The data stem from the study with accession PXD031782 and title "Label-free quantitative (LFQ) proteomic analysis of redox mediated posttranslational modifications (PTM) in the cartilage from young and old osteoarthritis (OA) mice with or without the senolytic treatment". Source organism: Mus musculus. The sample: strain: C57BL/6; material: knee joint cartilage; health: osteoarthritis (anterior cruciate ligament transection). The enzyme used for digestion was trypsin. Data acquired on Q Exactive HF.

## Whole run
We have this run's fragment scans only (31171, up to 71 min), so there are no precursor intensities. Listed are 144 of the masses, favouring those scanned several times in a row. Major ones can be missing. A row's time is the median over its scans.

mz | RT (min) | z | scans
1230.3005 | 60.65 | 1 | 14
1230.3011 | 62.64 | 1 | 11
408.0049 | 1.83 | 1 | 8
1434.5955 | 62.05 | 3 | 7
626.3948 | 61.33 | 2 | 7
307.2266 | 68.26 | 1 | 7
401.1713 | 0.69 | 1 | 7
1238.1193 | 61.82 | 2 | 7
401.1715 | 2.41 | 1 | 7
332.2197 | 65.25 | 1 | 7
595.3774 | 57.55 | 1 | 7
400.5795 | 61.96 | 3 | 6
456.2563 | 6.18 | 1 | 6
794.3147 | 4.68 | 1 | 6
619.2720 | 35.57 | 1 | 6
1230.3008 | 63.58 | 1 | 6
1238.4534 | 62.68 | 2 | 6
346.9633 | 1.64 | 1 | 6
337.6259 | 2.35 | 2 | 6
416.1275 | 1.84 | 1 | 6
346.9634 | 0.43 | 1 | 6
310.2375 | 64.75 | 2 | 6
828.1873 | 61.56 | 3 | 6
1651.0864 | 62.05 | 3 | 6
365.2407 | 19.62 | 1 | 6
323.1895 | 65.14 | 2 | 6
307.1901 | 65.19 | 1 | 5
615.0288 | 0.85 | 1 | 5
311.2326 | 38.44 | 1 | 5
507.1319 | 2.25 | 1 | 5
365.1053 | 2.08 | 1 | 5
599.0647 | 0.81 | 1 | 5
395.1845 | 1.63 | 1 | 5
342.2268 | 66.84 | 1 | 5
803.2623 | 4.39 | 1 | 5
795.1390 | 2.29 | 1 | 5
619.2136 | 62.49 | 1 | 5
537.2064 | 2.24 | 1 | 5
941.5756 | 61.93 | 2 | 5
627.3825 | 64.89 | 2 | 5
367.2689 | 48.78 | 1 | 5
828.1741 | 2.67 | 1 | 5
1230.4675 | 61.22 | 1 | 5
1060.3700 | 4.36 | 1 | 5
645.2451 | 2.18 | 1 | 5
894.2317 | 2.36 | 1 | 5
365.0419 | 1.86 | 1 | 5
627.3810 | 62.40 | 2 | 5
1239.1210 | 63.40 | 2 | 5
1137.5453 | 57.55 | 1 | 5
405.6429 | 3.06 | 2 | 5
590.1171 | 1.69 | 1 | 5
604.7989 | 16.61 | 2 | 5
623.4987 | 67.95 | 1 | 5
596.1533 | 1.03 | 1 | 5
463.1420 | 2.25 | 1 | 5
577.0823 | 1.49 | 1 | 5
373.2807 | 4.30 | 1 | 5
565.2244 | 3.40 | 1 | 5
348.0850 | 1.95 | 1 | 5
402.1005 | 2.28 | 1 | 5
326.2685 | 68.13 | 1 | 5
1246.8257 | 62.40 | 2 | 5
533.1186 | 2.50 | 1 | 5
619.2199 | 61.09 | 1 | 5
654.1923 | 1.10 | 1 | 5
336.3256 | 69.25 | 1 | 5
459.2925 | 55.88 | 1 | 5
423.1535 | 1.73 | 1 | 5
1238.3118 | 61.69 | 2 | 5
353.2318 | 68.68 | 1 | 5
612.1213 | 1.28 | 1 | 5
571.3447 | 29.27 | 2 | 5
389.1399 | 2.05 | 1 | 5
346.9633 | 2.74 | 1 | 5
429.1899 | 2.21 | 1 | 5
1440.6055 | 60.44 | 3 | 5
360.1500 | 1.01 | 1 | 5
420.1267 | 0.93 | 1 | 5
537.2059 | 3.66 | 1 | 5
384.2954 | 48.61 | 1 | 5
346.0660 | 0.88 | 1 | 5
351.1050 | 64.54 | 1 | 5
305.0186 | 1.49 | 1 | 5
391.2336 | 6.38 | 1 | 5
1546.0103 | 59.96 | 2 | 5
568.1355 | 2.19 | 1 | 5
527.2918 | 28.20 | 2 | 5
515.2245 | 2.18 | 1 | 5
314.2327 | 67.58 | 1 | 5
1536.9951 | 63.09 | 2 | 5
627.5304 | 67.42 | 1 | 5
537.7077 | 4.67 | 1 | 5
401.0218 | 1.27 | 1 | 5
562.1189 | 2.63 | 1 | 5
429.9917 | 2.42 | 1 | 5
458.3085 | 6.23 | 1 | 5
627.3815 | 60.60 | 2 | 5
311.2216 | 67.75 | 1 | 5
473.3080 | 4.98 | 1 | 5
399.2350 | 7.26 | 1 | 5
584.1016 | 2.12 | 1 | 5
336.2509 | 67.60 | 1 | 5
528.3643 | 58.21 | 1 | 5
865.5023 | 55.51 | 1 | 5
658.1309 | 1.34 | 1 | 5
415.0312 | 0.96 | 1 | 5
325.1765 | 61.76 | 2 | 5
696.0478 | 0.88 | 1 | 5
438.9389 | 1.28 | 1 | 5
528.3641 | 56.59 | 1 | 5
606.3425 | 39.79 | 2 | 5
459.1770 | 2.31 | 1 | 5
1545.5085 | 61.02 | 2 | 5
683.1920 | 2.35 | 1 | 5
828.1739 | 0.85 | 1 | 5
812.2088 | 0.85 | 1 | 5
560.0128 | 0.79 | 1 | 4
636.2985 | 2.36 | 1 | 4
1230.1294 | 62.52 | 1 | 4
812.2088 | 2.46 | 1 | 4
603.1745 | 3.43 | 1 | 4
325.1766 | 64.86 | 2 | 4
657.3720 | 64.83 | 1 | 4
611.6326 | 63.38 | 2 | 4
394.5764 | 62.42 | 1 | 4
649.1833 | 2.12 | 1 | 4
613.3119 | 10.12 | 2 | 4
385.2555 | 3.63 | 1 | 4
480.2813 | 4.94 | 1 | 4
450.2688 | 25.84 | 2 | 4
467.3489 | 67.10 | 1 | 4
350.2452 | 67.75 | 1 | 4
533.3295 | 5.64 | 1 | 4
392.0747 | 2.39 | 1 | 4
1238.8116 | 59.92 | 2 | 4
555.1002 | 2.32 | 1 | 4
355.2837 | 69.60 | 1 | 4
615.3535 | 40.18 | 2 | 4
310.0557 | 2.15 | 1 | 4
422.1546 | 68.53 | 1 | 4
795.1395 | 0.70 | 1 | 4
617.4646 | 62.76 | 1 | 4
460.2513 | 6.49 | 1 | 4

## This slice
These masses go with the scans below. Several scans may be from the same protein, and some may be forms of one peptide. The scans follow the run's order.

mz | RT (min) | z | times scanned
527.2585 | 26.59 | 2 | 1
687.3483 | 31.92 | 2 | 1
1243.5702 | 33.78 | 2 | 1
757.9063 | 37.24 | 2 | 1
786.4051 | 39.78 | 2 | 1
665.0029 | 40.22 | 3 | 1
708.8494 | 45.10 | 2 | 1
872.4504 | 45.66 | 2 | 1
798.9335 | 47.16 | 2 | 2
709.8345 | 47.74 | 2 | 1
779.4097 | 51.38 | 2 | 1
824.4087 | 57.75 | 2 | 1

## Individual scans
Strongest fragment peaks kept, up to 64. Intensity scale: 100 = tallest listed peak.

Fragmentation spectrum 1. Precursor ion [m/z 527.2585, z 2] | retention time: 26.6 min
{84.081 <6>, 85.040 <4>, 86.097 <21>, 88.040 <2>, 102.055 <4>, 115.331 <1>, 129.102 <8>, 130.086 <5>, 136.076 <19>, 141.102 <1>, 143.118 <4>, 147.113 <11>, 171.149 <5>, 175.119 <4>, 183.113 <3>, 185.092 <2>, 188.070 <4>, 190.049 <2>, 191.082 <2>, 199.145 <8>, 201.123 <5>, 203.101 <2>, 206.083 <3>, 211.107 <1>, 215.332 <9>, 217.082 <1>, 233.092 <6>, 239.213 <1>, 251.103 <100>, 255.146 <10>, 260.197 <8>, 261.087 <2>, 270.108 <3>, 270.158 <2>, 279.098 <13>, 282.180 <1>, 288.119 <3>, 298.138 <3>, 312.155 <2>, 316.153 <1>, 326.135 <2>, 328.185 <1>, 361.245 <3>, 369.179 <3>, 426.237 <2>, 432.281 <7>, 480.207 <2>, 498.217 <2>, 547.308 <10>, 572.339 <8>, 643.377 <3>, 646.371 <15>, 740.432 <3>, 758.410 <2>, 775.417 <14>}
Sequence: DYEVDATLK (99%)
Source protein: Collagen alpha-2(I) chain (Col1a2, Q01149)
Peak annotations: 147.113 (y1), 260.197 (y2), 361.245 (y3), 432.281 (y4), 547.308 (y5), 646.371 (y6), 775.417 (y7), 279.098 (b2), 129.102 (y1-H2O), 130.086 (y1-NH3), 261.087 (b2-H2O), 88.040 (a1), 251.103 (a2), 270.108 (internal-DAT-H2O), 288.119 (internal-DAT), 84.081 (immonium K-NH3), 86.097 (immonium L/I), 102.055 (immonium E), 136.076 (immonium Y)

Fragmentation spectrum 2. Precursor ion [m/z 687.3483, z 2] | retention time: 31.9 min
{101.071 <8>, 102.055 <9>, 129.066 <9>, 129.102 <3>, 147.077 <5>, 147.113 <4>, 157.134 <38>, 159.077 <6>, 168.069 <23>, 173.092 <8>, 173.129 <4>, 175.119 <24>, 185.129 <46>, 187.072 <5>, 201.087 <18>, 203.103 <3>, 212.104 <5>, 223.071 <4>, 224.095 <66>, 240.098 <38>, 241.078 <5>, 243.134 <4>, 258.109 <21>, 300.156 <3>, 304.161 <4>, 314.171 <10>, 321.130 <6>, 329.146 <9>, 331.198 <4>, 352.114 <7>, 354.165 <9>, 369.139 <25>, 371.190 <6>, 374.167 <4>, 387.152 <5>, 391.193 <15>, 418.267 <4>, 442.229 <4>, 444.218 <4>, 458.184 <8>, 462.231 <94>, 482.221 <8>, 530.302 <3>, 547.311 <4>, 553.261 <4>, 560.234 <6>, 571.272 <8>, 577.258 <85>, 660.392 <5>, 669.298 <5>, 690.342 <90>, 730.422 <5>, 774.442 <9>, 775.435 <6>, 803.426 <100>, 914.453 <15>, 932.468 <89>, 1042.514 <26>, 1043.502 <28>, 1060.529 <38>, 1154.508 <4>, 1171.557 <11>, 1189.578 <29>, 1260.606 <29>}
Sequence: IAEQELLDASER (99%)
Source protein: Myosin-1 (Myh1, Q5SX40) (or a close relative)
Peak annotations: 175.119 (y1), 304.161 (y2), 391.193 (y3), 462.231 (y4), 577.258 (y5), 690.342 (y6), 803.426 (y7), 932.468 (y8), 1060.529 (y9), 1189.578 (y10), 1260.606 (y11), 185.129 (b2), 314.171 (b3), 442.229 (b4), 571.272 (b5), 374.167 (y3-NH3), 444.218 (y4-H2O), 560.234 (y5-NH3), 914.453 (y8-H2O), 1042.514 (y9-H2O), 1043.502 (y9-NH3), 1171.557 (y10-H2O), 553.261 (b5-H2O), 157.134 (a2), 159.077 (internal-AS), 173.092 (internal-AE-CO), 187.072 (internal-DA), 201.087 (internal-AE), 240.098 (internal-EQ-H2O), 243.134 (internal-EL), 258.109 (internal-EQ), 300.156 (internal-LDA), 329.146 (internal-AEQ), 369.139 (internal-EQE-H2O), 371.190 (internal-QEL), 387.152 (internal-EQE), 101.071 (immonium Q), 102.055 (immonium E)

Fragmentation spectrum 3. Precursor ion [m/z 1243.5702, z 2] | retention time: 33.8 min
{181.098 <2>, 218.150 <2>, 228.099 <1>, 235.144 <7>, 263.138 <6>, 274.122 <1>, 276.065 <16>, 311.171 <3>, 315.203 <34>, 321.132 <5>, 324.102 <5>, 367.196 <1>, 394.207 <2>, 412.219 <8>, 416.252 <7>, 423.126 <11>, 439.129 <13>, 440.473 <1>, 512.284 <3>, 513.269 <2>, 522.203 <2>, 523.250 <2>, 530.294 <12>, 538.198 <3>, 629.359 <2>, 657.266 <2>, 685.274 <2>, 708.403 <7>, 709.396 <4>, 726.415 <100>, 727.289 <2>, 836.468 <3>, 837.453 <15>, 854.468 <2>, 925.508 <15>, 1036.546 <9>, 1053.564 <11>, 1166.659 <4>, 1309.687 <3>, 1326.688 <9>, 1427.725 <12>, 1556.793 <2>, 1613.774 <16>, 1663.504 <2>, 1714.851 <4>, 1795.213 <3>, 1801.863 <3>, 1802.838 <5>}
Sequence: VYC(cam)DFSTGETC(cam)IQAQPVNTPAK (99%)
Source protein: Collagen alpha-2(I) chain (Col1a2, Q01149)
Peak annotations: 218.150 (y2), 315.203 (y3), 416.252 (y4), 530.294 (y5), 629.359 (y6), 726.415 (y7), 854.468 (y8), 925.508 (y9), 1053.564 (y10), 1166.659 (y11), 1326.688 (y12), 1427.725 (y13), 1556.793 (y14), 1613.774 (y15), 1714.851 (y16), 1801.863 (y17), 263.138 (b2), 538.198 (b4), 685.274 (b5), 512.284 (y5-H2O), 513.269 (y5-NH3), 708.403 (y7-H2O), 709.396 (y7-NH3), 836.468 (y8-H2O), 837.453 (y8-NH3), 1036.546 (y10-NH3), 235.144 (a2), 274.122 (internal-C(cam)I), 276.065 (internal-C(cam)D), 311.171 (internal-PVN), 324.102 (internal-YC(cam)), 412.219 (internal-PVNT), 439.129 (internal-YC(cam)D)

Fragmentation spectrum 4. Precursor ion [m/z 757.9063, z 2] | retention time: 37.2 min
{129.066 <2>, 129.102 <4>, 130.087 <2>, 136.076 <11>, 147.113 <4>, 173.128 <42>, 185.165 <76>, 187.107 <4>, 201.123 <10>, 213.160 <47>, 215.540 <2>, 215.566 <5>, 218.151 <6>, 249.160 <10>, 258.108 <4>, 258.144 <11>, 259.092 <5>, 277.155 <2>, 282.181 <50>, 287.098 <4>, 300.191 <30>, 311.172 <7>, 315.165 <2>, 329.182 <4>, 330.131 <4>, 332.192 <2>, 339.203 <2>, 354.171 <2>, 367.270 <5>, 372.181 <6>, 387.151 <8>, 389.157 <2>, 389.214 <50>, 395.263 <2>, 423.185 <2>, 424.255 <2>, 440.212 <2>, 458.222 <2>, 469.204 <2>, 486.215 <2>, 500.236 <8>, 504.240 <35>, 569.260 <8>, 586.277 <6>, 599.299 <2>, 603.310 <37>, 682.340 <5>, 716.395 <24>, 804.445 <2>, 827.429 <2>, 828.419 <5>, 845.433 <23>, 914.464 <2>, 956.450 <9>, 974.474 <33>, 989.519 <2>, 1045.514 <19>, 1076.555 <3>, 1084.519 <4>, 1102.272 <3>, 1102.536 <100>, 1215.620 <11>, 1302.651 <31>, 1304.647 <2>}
Sequence: LVSIGAEEIVDGNAK (99%)
Source protein: Alpha-actinin-4 (Actn4, P57780)
Peak annotations: 147.113 (y1), 218.151 (y2), 332.192 (y3), 389.214 (y4), 504.240 (y5), 603.310 (y6), 716.395 (y7), 845.433 (y8), 974.474 (y9), 1045.514 (y10), 1102.536 (y11), 1215.620 (y12), 1302.651 (y13), 213.160 (b2), 300.191 (b3), 129.102 (y1-H2O), 130.087 (y1-NH3), 201.123 (y2-NH3), 315.165 (y3-NH3), 586.277 (y6-NH3), 827.429 (y8-H2O), 1084.519 (y11-H2O), 282.181 (b3-H2O), 395.263 (b4-H2O), 185.165 (a2), 129.066 (internal-GA), 187.107 (internal-VS), 258.108 (internal-GAE), 258.144 (internal-SIG), 259.092 (internal-EE), 287.098 (internal-DGN), 329.182 (internal-SIGA), 330.131 (internal-AEE), 387.151 (internal-GAEE)

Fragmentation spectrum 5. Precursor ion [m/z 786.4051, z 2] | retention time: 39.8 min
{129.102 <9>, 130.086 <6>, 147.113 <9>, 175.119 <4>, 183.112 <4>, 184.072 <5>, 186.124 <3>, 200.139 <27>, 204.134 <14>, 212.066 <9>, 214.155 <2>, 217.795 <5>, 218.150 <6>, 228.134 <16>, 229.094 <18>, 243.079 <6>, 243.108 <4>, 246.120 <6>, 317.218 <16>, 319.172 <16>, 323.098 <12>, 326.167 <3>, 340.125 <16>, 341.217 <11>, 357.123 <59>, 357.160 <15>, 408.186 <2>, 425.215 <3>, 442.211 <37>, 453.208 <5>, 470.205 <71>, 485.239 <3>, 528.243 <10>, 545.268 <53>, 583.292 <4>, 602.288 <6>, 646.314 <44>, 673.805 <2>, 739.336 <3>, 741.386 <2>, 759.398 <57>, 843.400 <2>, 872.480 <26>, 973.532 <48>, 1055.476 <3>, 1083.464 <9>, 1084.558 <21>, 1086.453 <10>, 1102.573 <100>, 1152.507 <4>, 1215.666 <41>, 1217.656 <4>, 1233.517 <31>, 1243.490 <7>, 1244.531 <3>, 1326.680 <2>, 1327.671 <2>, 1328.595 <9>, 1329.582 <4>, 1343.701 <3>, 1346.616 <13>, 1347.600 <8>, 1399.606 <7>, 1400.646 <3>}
Sequence: NNQIETLLTPEGSR (99%)
Source protein: Collagen alpha-2(I) chain (Col1a2, Q01149)
Peak annotations: 175.119 (y1), 319.172 (y3), 545.268 (y5), 646.314 (y6), 759.398 (y7), 872.480 (y8), 973.532 (y9), 1102.573 (y10), 1215.666 (y11), 229.094 (b2), 528.243 (y5-NH3), 741.386 (y7-H2O), 1084.558 (y10-H2O), 1326.680 (y12-NH3), 212.066 (b2-NH3), 340.125 (b3-NH3), 453.208 (b4-NH3), 243.108 (internal-NQ), 485.239 (internal-NQIE)

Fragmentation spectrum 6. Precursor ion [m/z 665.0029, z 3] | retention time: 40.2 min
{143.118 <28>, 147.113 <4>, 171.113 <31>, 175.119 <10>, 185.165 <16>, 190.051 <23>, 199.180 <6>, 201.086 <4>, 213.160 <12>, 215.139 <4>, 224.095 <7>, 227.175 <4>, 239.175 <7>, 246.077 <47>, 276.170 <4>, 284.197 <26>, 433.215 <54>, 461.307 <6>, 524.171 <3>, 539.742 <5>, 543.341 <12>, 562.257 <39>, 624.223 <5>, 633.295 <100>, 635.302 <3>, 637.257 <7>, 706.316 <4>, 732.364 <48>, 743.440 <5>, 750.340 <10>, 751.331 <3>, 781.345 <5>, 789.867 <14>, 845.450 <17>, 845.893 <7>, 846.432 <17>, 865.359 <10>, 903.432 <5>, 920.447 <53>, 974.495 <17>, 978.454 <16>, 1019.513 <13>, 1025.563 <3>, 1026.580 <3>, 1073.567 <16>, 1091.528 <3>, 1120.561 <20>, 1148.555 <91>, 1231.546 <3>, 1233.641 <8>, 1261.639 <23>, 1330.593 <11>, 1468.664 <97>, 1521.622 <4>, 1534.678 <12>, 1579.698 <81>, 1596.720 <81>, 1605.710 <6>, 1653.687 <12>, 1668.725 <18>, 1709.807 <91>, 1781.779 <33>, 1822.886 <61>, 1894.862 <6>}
Sequence: AVLLQGSNDVELVAEGNSR plus a sodium ion in place of a proton (+21.982 Da), site not determined (90%)
Source protein: Collagen alpha-2(I) chain (Col1a2, Q01149)
Peak annotations: 175.119 (y1), 433.215 (y4), 562.257 (y5), 633.295 (y6), 732.364 (y7), 845.450 (y8), 974.495 (y9), 1073.567 (y10), 1468.664 (y14), 1596.720 (y15), 1709.807 (y16), 1822.886 (y17), 171.113 (b2), 284.197 (b3), 920.447 (b9), 1019.513 (b10), 1148.555 (b11), 1261.639 (b12), 1579.698 (y15-NH3), 143.118 (a2), 1120.561 (a11), 1233.641 (a12), 185.165 (internal-VL-CO), 199.180 (internal-LL-CO), 201.086 (internal-AE), 213.160 (internal-VL), 227.175 (internal-LL)

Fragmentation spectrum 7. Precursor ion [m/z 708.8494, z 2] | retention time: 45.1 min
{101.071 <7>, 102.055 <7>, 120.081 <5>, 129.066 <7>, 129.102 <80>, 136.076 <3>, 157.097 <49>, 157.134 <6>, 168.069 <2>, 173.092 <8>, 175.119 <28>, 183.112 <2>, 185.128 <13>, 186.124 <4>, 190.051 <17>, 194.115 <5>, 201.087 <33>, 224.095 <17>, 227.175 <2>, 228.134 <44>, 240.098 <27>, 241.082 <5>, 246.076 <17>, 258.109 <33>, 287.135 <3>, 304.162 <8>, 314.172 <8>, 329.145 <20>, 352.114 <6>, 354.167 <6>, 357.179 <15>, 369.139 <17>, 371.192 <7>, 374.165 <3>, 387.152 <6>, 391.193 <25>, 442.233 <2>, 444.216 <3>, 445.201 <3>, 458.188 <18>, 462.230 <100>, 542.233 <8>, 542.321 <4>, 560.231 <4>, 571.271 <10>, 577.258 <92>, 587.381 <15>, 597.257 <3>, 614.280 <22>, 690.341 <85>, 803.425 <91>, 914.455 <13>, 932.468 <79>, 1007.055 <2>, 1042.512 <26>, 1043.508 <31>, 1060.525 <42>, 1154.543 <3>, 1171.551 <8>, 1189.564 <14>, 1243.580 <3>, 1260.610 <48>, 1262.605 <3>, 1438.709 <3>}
Compared with scan 2, this peptide measures about 43.00 Da heavier. Recurring here: that scan's y4, y5, y6, y7, y8, y9, y10 and y11. Shifted by that mass: scan 2's b2 to 228.134, b3 to 357.179, b5 to 614.280.
Sequence: (carb)-IAEQELLDASER (90%)
Source protein: Myosin-1 (Myh1, Q5SX40) (or a close relative)
Peak annotations: 175.119 (y1), 304.162 (y2), 391.193 (y3), 462.230 (y4), 577.258 (y5), 690.341 (y6), 803.425 (y7), 932.468 (y8), 1060.525 (y9), 1189.564 (y10), 1260.610 (y11), 157.097 (b1), 228.134 (b2), 357.179 (b3), 614.280 (b5), 287.135 (y2-NH3), 374.165 (y3-NH3), 444.216 (y4-H2O), 445.201 (y4-NH3), 560.231 (y5-NH3), 914.455 (y8-H2O), 1042.512 (y9-H2O), 1043.508 (y9-NH3), 1171.551 (y10-H2O), 1243.580 (y11-NH3), 597.257 (b5-NH3), 129.102 (a1), 173.092 (internal-AE-CO), 201.087 (internal-AE), 227.175 (internal-LL), 240.098 (internal-EQ-H2O), 258.109 (internal-EQ), 329.145 (internal-AEQ), 369.139 (internal-EQE-H2O), 371.192 (internal-QEL), 387.152 (internal-EQE), 458.188 (internal-AEQE), 101.071 (immonium Q), 102.055 (immonium E)

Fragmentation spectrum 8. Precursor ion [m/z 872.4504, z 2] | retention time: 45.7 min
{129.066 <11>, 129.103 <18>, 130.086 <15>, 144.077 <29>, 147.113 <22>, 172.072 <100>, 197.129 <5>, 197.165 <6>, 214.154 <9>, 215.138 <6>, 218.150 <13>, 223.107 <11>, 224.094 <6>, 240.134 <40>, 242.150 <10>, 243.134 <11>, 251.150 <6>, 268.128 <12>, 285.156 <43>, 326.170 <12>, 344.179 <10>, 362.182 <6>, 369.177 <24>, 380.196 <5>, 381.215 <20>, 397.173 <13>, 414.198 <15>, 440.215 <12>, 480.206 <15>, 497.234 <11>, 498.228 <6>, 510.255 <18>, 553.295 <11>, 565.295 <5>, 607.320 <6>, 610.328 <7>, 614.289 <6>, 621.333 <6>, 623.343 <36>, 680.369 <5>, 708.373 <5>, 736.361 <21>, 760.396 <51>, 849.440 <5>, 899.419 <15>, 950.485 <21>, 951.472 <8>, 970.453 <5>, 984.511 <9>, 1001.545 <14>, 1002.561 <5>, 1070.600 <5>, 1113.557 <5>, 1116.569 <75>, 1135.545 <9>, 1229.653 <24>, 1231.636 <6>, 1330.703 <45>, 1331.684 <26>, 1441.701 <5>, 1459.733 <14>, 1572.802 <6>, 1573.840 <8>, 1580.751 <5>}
Sequence: (carb)-QLETIDQLHLEYAK (80%)
Source protein: Alpha-actinin-4 (Actn4, P57780), if the peptide is right
Peak annotations: 147.113 (y1), 218.150 (y2), 381.215 (y3), 510.255 (y4), 623.343 (y5), 760.396 (y6), 1001.545 (y8), 1116.569 (y9), 1229.653 (y10), 1330.703 (y11), 1459.733 (y12), 172.072 (b1), 285.156 (b2), 414.198 (b3), 984.511 (b8), 129.103 (y1-H2O), 130.086 (y1-NH3), 268.128 (b2-NH3), 397.173 (b3-NH3), 497.234 (b4-H2O), 1580.751 (b13-NH3), 144.077 (a1), 197.129 (internal-TI-H2O), 214.154 (internal-QL-CO), 215.138 (internal-TI), 242.150 (internal-QL), 243.134 (internal-LE), 251.150 (internal-LH), 326.170 (internal-LET-H2O), 344.179 (internal-LET), 362.182 (internal-HLE-H2O), 380.196 (internal-HLE)

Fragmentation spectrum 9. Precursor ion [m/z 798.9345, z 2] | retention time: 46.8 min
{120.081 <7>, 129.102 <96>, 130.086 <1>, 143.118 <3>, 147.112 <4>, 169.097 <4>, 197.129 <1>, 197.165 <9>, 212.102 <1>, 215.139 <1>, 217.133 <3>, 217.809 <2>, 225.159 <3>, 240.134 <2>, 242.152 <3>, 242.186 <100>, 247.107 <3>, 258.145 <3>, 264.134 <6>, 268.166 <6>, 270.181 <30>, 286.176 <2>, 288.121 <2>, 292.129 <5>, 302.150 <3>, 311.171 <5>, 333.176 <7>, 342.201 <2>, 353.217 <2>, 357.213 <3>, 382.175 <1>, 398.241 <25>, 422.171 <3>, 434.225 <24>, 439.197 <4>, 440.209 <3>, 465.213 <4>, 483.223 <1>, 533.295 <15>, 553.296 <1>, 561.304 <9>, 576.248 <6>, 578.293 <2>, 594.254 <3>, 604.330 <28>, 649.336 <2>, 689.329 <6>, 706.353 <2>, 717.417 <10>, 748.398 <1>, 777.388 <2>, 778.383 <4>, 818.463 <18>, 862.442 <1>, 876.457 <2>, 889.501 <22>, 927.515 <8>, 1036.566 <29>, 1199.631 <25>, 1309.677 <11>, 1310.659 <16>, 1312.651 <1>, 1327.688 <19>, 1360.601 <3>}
Sequence: (cam)-VIQYFATIAVTGEK (55%)
Source protein: Myosin-1 (Myh1, Q5SX40), if the peptide is right
Peak annotations: 147.112 (y1), 333.176 (y3), 434.225 (y4), 533.295 (y5), 604.330 (y6), 717.417 (y7), 818.463 (y8), 889.501 (y9), 1036.566 (y10), 1199.631 (y11), 1327.688 (y12), 270.181 (b2), 398.241 (b3), 561.304 (b4), 130.086 (y1-NH3), 258.145 (y2-H2O), 1309.677 (y12-H2O), 1310.659 (y12-NH3), 862.442 (b7-H2O), 129.102 (a1), 242.186 (a2), 197.129 (internal-TI-H2O), 215.139 (internal-TI), 242.152 (internal-IQ), 264.134 (internal-QY-CO), 268.166 (internal-ATI-H2O), 286.176 (internal-ATI), 288.121 (internal-TGE), 292.129 (internal-QY), 357.213 (internal-ATIA), 382.175 (internal-YFA), 439.197 (internal-QYF), 483.223 (internal-YFAT), 120.081 (immonium F)

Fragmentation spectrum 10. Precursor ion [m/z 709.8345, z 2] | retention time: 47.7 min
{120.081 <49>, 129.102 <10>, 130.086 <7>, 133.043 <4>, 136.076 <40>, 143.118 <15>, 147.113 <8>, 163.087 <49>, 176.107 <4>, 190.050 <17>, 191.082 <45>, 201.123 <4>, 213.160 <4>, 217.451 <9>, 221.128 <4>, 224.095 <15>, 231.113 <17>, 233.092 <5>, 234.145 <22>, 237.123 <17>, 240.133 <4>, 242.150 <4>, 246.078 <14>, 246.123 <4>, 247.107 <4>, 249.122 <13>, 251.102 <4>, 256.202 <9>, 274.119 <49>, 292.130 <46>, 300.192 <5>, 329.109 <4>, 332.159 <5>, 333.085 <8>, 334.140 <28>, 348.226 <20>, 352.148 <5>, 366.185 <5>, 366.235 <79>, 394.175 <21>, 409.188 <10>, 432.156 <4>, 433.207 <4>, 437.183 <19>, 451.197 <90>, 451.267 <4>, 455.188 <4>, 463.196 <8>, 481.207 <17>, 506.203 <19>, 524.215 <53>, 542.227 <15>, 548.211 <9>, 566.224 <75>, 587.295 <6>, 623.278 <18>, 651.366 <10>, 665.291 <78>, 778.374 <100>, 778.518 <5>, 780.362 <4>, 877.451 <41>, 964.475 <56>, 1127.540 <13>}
Sequence: (carb)-FTYSVLVDGC(cam)SK (90%)
Source protein: Collagen alpha-2(I) chain (Col1a2, Q01149)
Peak annotations: 147.113 (y1), 234.145 (y2), 394.175 (y3), 451.197 (y4), 566.224 (y5), 665.291 (y6), 778.374 (y7), 877.451 (y8), 964.475 (y9), 1127.540 (y10), 191.082 (b1), 292.130 (b2), 455.188 (b3), 542.227 (b4), 129.102 (y1-H2O), 130.086 (y1-NH3), 548.211 (y5-H2O), 274.119 (b2-H2O), 437.183 (b3-H2O), 524.215 (b4-H2O), 623.278 (b5-H2O), 163.087 (a1), 213.160 (internal-VL), 233.092 (internal-YS-H2O), 251.102 (internal-YS), 300.192 (internal-SVL), 333.085 (internal-DGC(cam)), 334.140 (internal-TYS-H2O), 352.148 (internal-TYS), 432.156 (internal-VDGC(cam)), 120.081 (immonium F), 133.043 (immonium C(cam)), 136.076 (immonium Y)

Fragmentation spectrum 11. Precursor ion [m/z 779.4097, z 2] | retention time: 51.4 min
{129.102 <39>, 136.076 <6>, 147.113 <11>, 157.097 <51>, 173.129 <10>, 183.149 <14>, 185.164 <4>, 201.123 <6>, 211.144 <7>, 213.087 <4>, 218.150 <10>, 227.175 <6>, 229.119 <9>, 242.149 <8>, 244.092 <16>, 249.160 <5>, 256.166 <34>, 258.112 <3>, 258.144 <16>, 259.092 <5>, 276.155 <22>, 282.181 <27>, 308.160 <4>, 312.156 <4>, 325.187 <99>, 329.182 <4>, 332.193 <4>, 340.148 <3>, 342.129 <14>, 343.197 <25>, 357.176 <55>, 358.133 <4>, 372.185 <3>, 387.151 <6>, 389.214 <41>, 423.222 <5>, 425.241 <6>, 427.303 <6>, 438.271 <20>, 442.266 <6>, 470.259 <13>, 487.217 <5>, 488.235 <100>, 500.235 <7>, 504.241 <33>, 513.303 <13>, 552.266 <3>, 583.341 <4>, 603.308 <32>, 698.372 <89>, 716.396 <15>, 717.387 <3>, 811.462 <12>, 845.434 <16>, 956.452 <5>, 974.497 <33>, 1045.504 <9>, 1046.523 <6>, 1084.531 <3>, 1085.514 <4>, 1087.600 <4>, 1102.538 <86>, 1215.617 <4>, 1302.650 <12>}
Relative to scan 4, this peptide measures about 43.01 Da heavier. Shared peaks include scan 4's y4, y5, y6, y7, y8, y11, y12 and y13. Shifted by that mass: that scan's b2 to 256.166, b3 to 343.197.
Sequence: (carb)-LVSIGAEEIVDGNAK (90%)
Source protein: Alpha-actinin-4 (Actn4, P57780)
Peak annotations: 147.113 (y1), 218.150 (y2), 332.193 (y3), 389.214 (y4), 504.241 (y5), 603.308 (y6), 716.396 (y7), 845.434 (y8), 423.222 (y8^2+), 1102.538 (y11), 1215.617 (y12), 1302.650 (y13), 157.097 (b1), 256.166 (b2), 343.197 (b3), 513.303 (b5), 201.123 (y2-NH3), 372.185 (y4-NH3), 487.217 (y5-NH3), 1084.531 (y11-H2O), 1085.514 (y11-NH3), 325.187 (b3-H2O), 438.271 (b4-H2O), 129.102 (a1), 242.149 (internal-IGA), 258.144 (internal-SIG), 259.092 (internal-EE), 329.182 (internal-SIGA), 358.133 (internal-DGNA), 387.151 (internal-GAEE)

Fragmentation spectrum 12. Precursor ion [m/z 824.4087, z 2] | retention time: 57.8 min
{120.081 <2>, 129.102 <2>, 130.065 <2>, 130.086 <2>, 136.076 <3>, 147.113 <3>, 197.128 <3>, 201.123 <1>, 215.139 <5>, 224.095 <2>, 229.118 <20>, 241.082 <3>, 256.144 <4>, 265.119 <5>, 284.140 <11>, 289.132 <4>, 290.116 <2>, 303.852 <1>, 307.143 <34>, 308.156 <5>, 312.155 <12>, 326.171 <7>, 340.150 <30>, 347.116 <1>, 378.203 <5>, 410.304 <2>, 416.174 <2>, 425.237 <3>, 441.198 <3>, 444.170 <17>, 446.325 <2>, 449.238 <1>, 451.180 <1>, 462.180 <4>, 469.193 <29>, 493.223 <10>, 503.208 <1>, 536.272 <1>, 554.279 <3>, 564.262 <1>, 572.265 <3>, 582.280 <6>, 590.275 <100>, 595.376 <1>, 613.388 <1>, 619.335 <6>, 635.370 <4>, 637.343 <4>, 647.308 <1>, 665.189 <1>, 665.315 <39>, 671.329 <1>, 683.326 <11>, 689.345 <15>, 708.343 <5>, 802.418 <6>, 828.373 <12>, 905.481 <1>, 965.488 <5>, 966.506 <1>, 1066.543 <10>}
Sequence: (pyro)-QEVEITYLVPWC(cam)K (99%)
Source protein: Protein NipSnap homolog 3B (Nipsnap3b, Q9CQE1)
Peak annotations: 147.113 (y1), 307.143 (y2), 493.223 (y3), 590.275 (y4), 689.345 (y5), 965.488 (y7), 1066.543 (y8), 241.082 (b2), 340.150 (b3), 469.193 (b4), 582.280 (b5), 683.326 (b6), 129.102 (y1-H2O), 130.086 (y1-NH3), 289.132 (y2-H2O), 290.116 (y2-NH3), 572.265 (y4-H2O), 451.180 (b4-H2O), 564.262 (b5-H2O), 665.315 (b6-H2O), 828.373 (b7-H2O), 312.155 (a3), 441.198 (a4), 554.279 (a5), 197.128 (internal-VP), 201.123 (internal-EV-CO), 215.139 (internal-IT), 229.118 (internal-EV), 256.144 (internal-PW-CO), 265.119 (internal-TY), 284.140 (internal-PW), 347.116 (internal-WC(cam)), 378.203 (internal-ITY), 444.170 (internal-PWC(cam)), 136.076 (immonium Y)

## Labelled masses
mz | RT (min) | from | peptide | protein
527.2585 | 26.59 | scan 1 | DYEVDATLK | Col1a2
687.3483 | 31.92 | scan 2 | IAEQELLDASER | Myh1 (or a close relative)
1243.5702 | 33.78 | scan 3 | VYC(cam)DFSTGETC(cam)IQAQPVNTPAK | Col1a2
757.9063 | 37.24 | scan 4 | LVSIGAEEIVDGNAK | Actn4
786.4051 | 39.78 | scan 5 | NNQIETLLTPEGSR | Col1a2
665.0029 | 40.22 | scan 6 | AVLLQGSNDVELVAEGNSR with a sodium ion in place of a proton (+21.982 Da) (unlocalised) | Col1a2
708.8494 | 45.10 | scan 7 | (carb)-IAEQELLDASER | Myh1 (or a close relative)
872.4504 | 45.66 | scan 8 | (carb)-QLETIDQLHLEYAK (uncertain) | Actn4, if the peptide is right
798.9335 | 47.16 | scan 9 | (cam)-VIQYFATIAVTGEK (uncertain) | Myh1, if the peptide is right
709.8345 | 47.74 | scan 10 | (carb)-FTYSVLVDGC(cam)SK | Col1a2
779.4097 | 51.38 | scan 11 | (carb)-LVSIGAEEIVDGNAK | Actn4
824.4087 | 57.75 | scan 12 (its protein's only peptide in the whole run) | (pyro)-QEVEITYLVPWC(cam)K | Nipsnap3b (rests on one peptide)

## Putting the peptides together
- Scans 1, 3, 5, 6 and 10: 5 peptides of Collagen alpha-2(I) chain (Col1a2, Q01149). These scans cover residues 1138-1146, 1149-1162, 1199-1220 and 1295-1325 of its 1372 residues.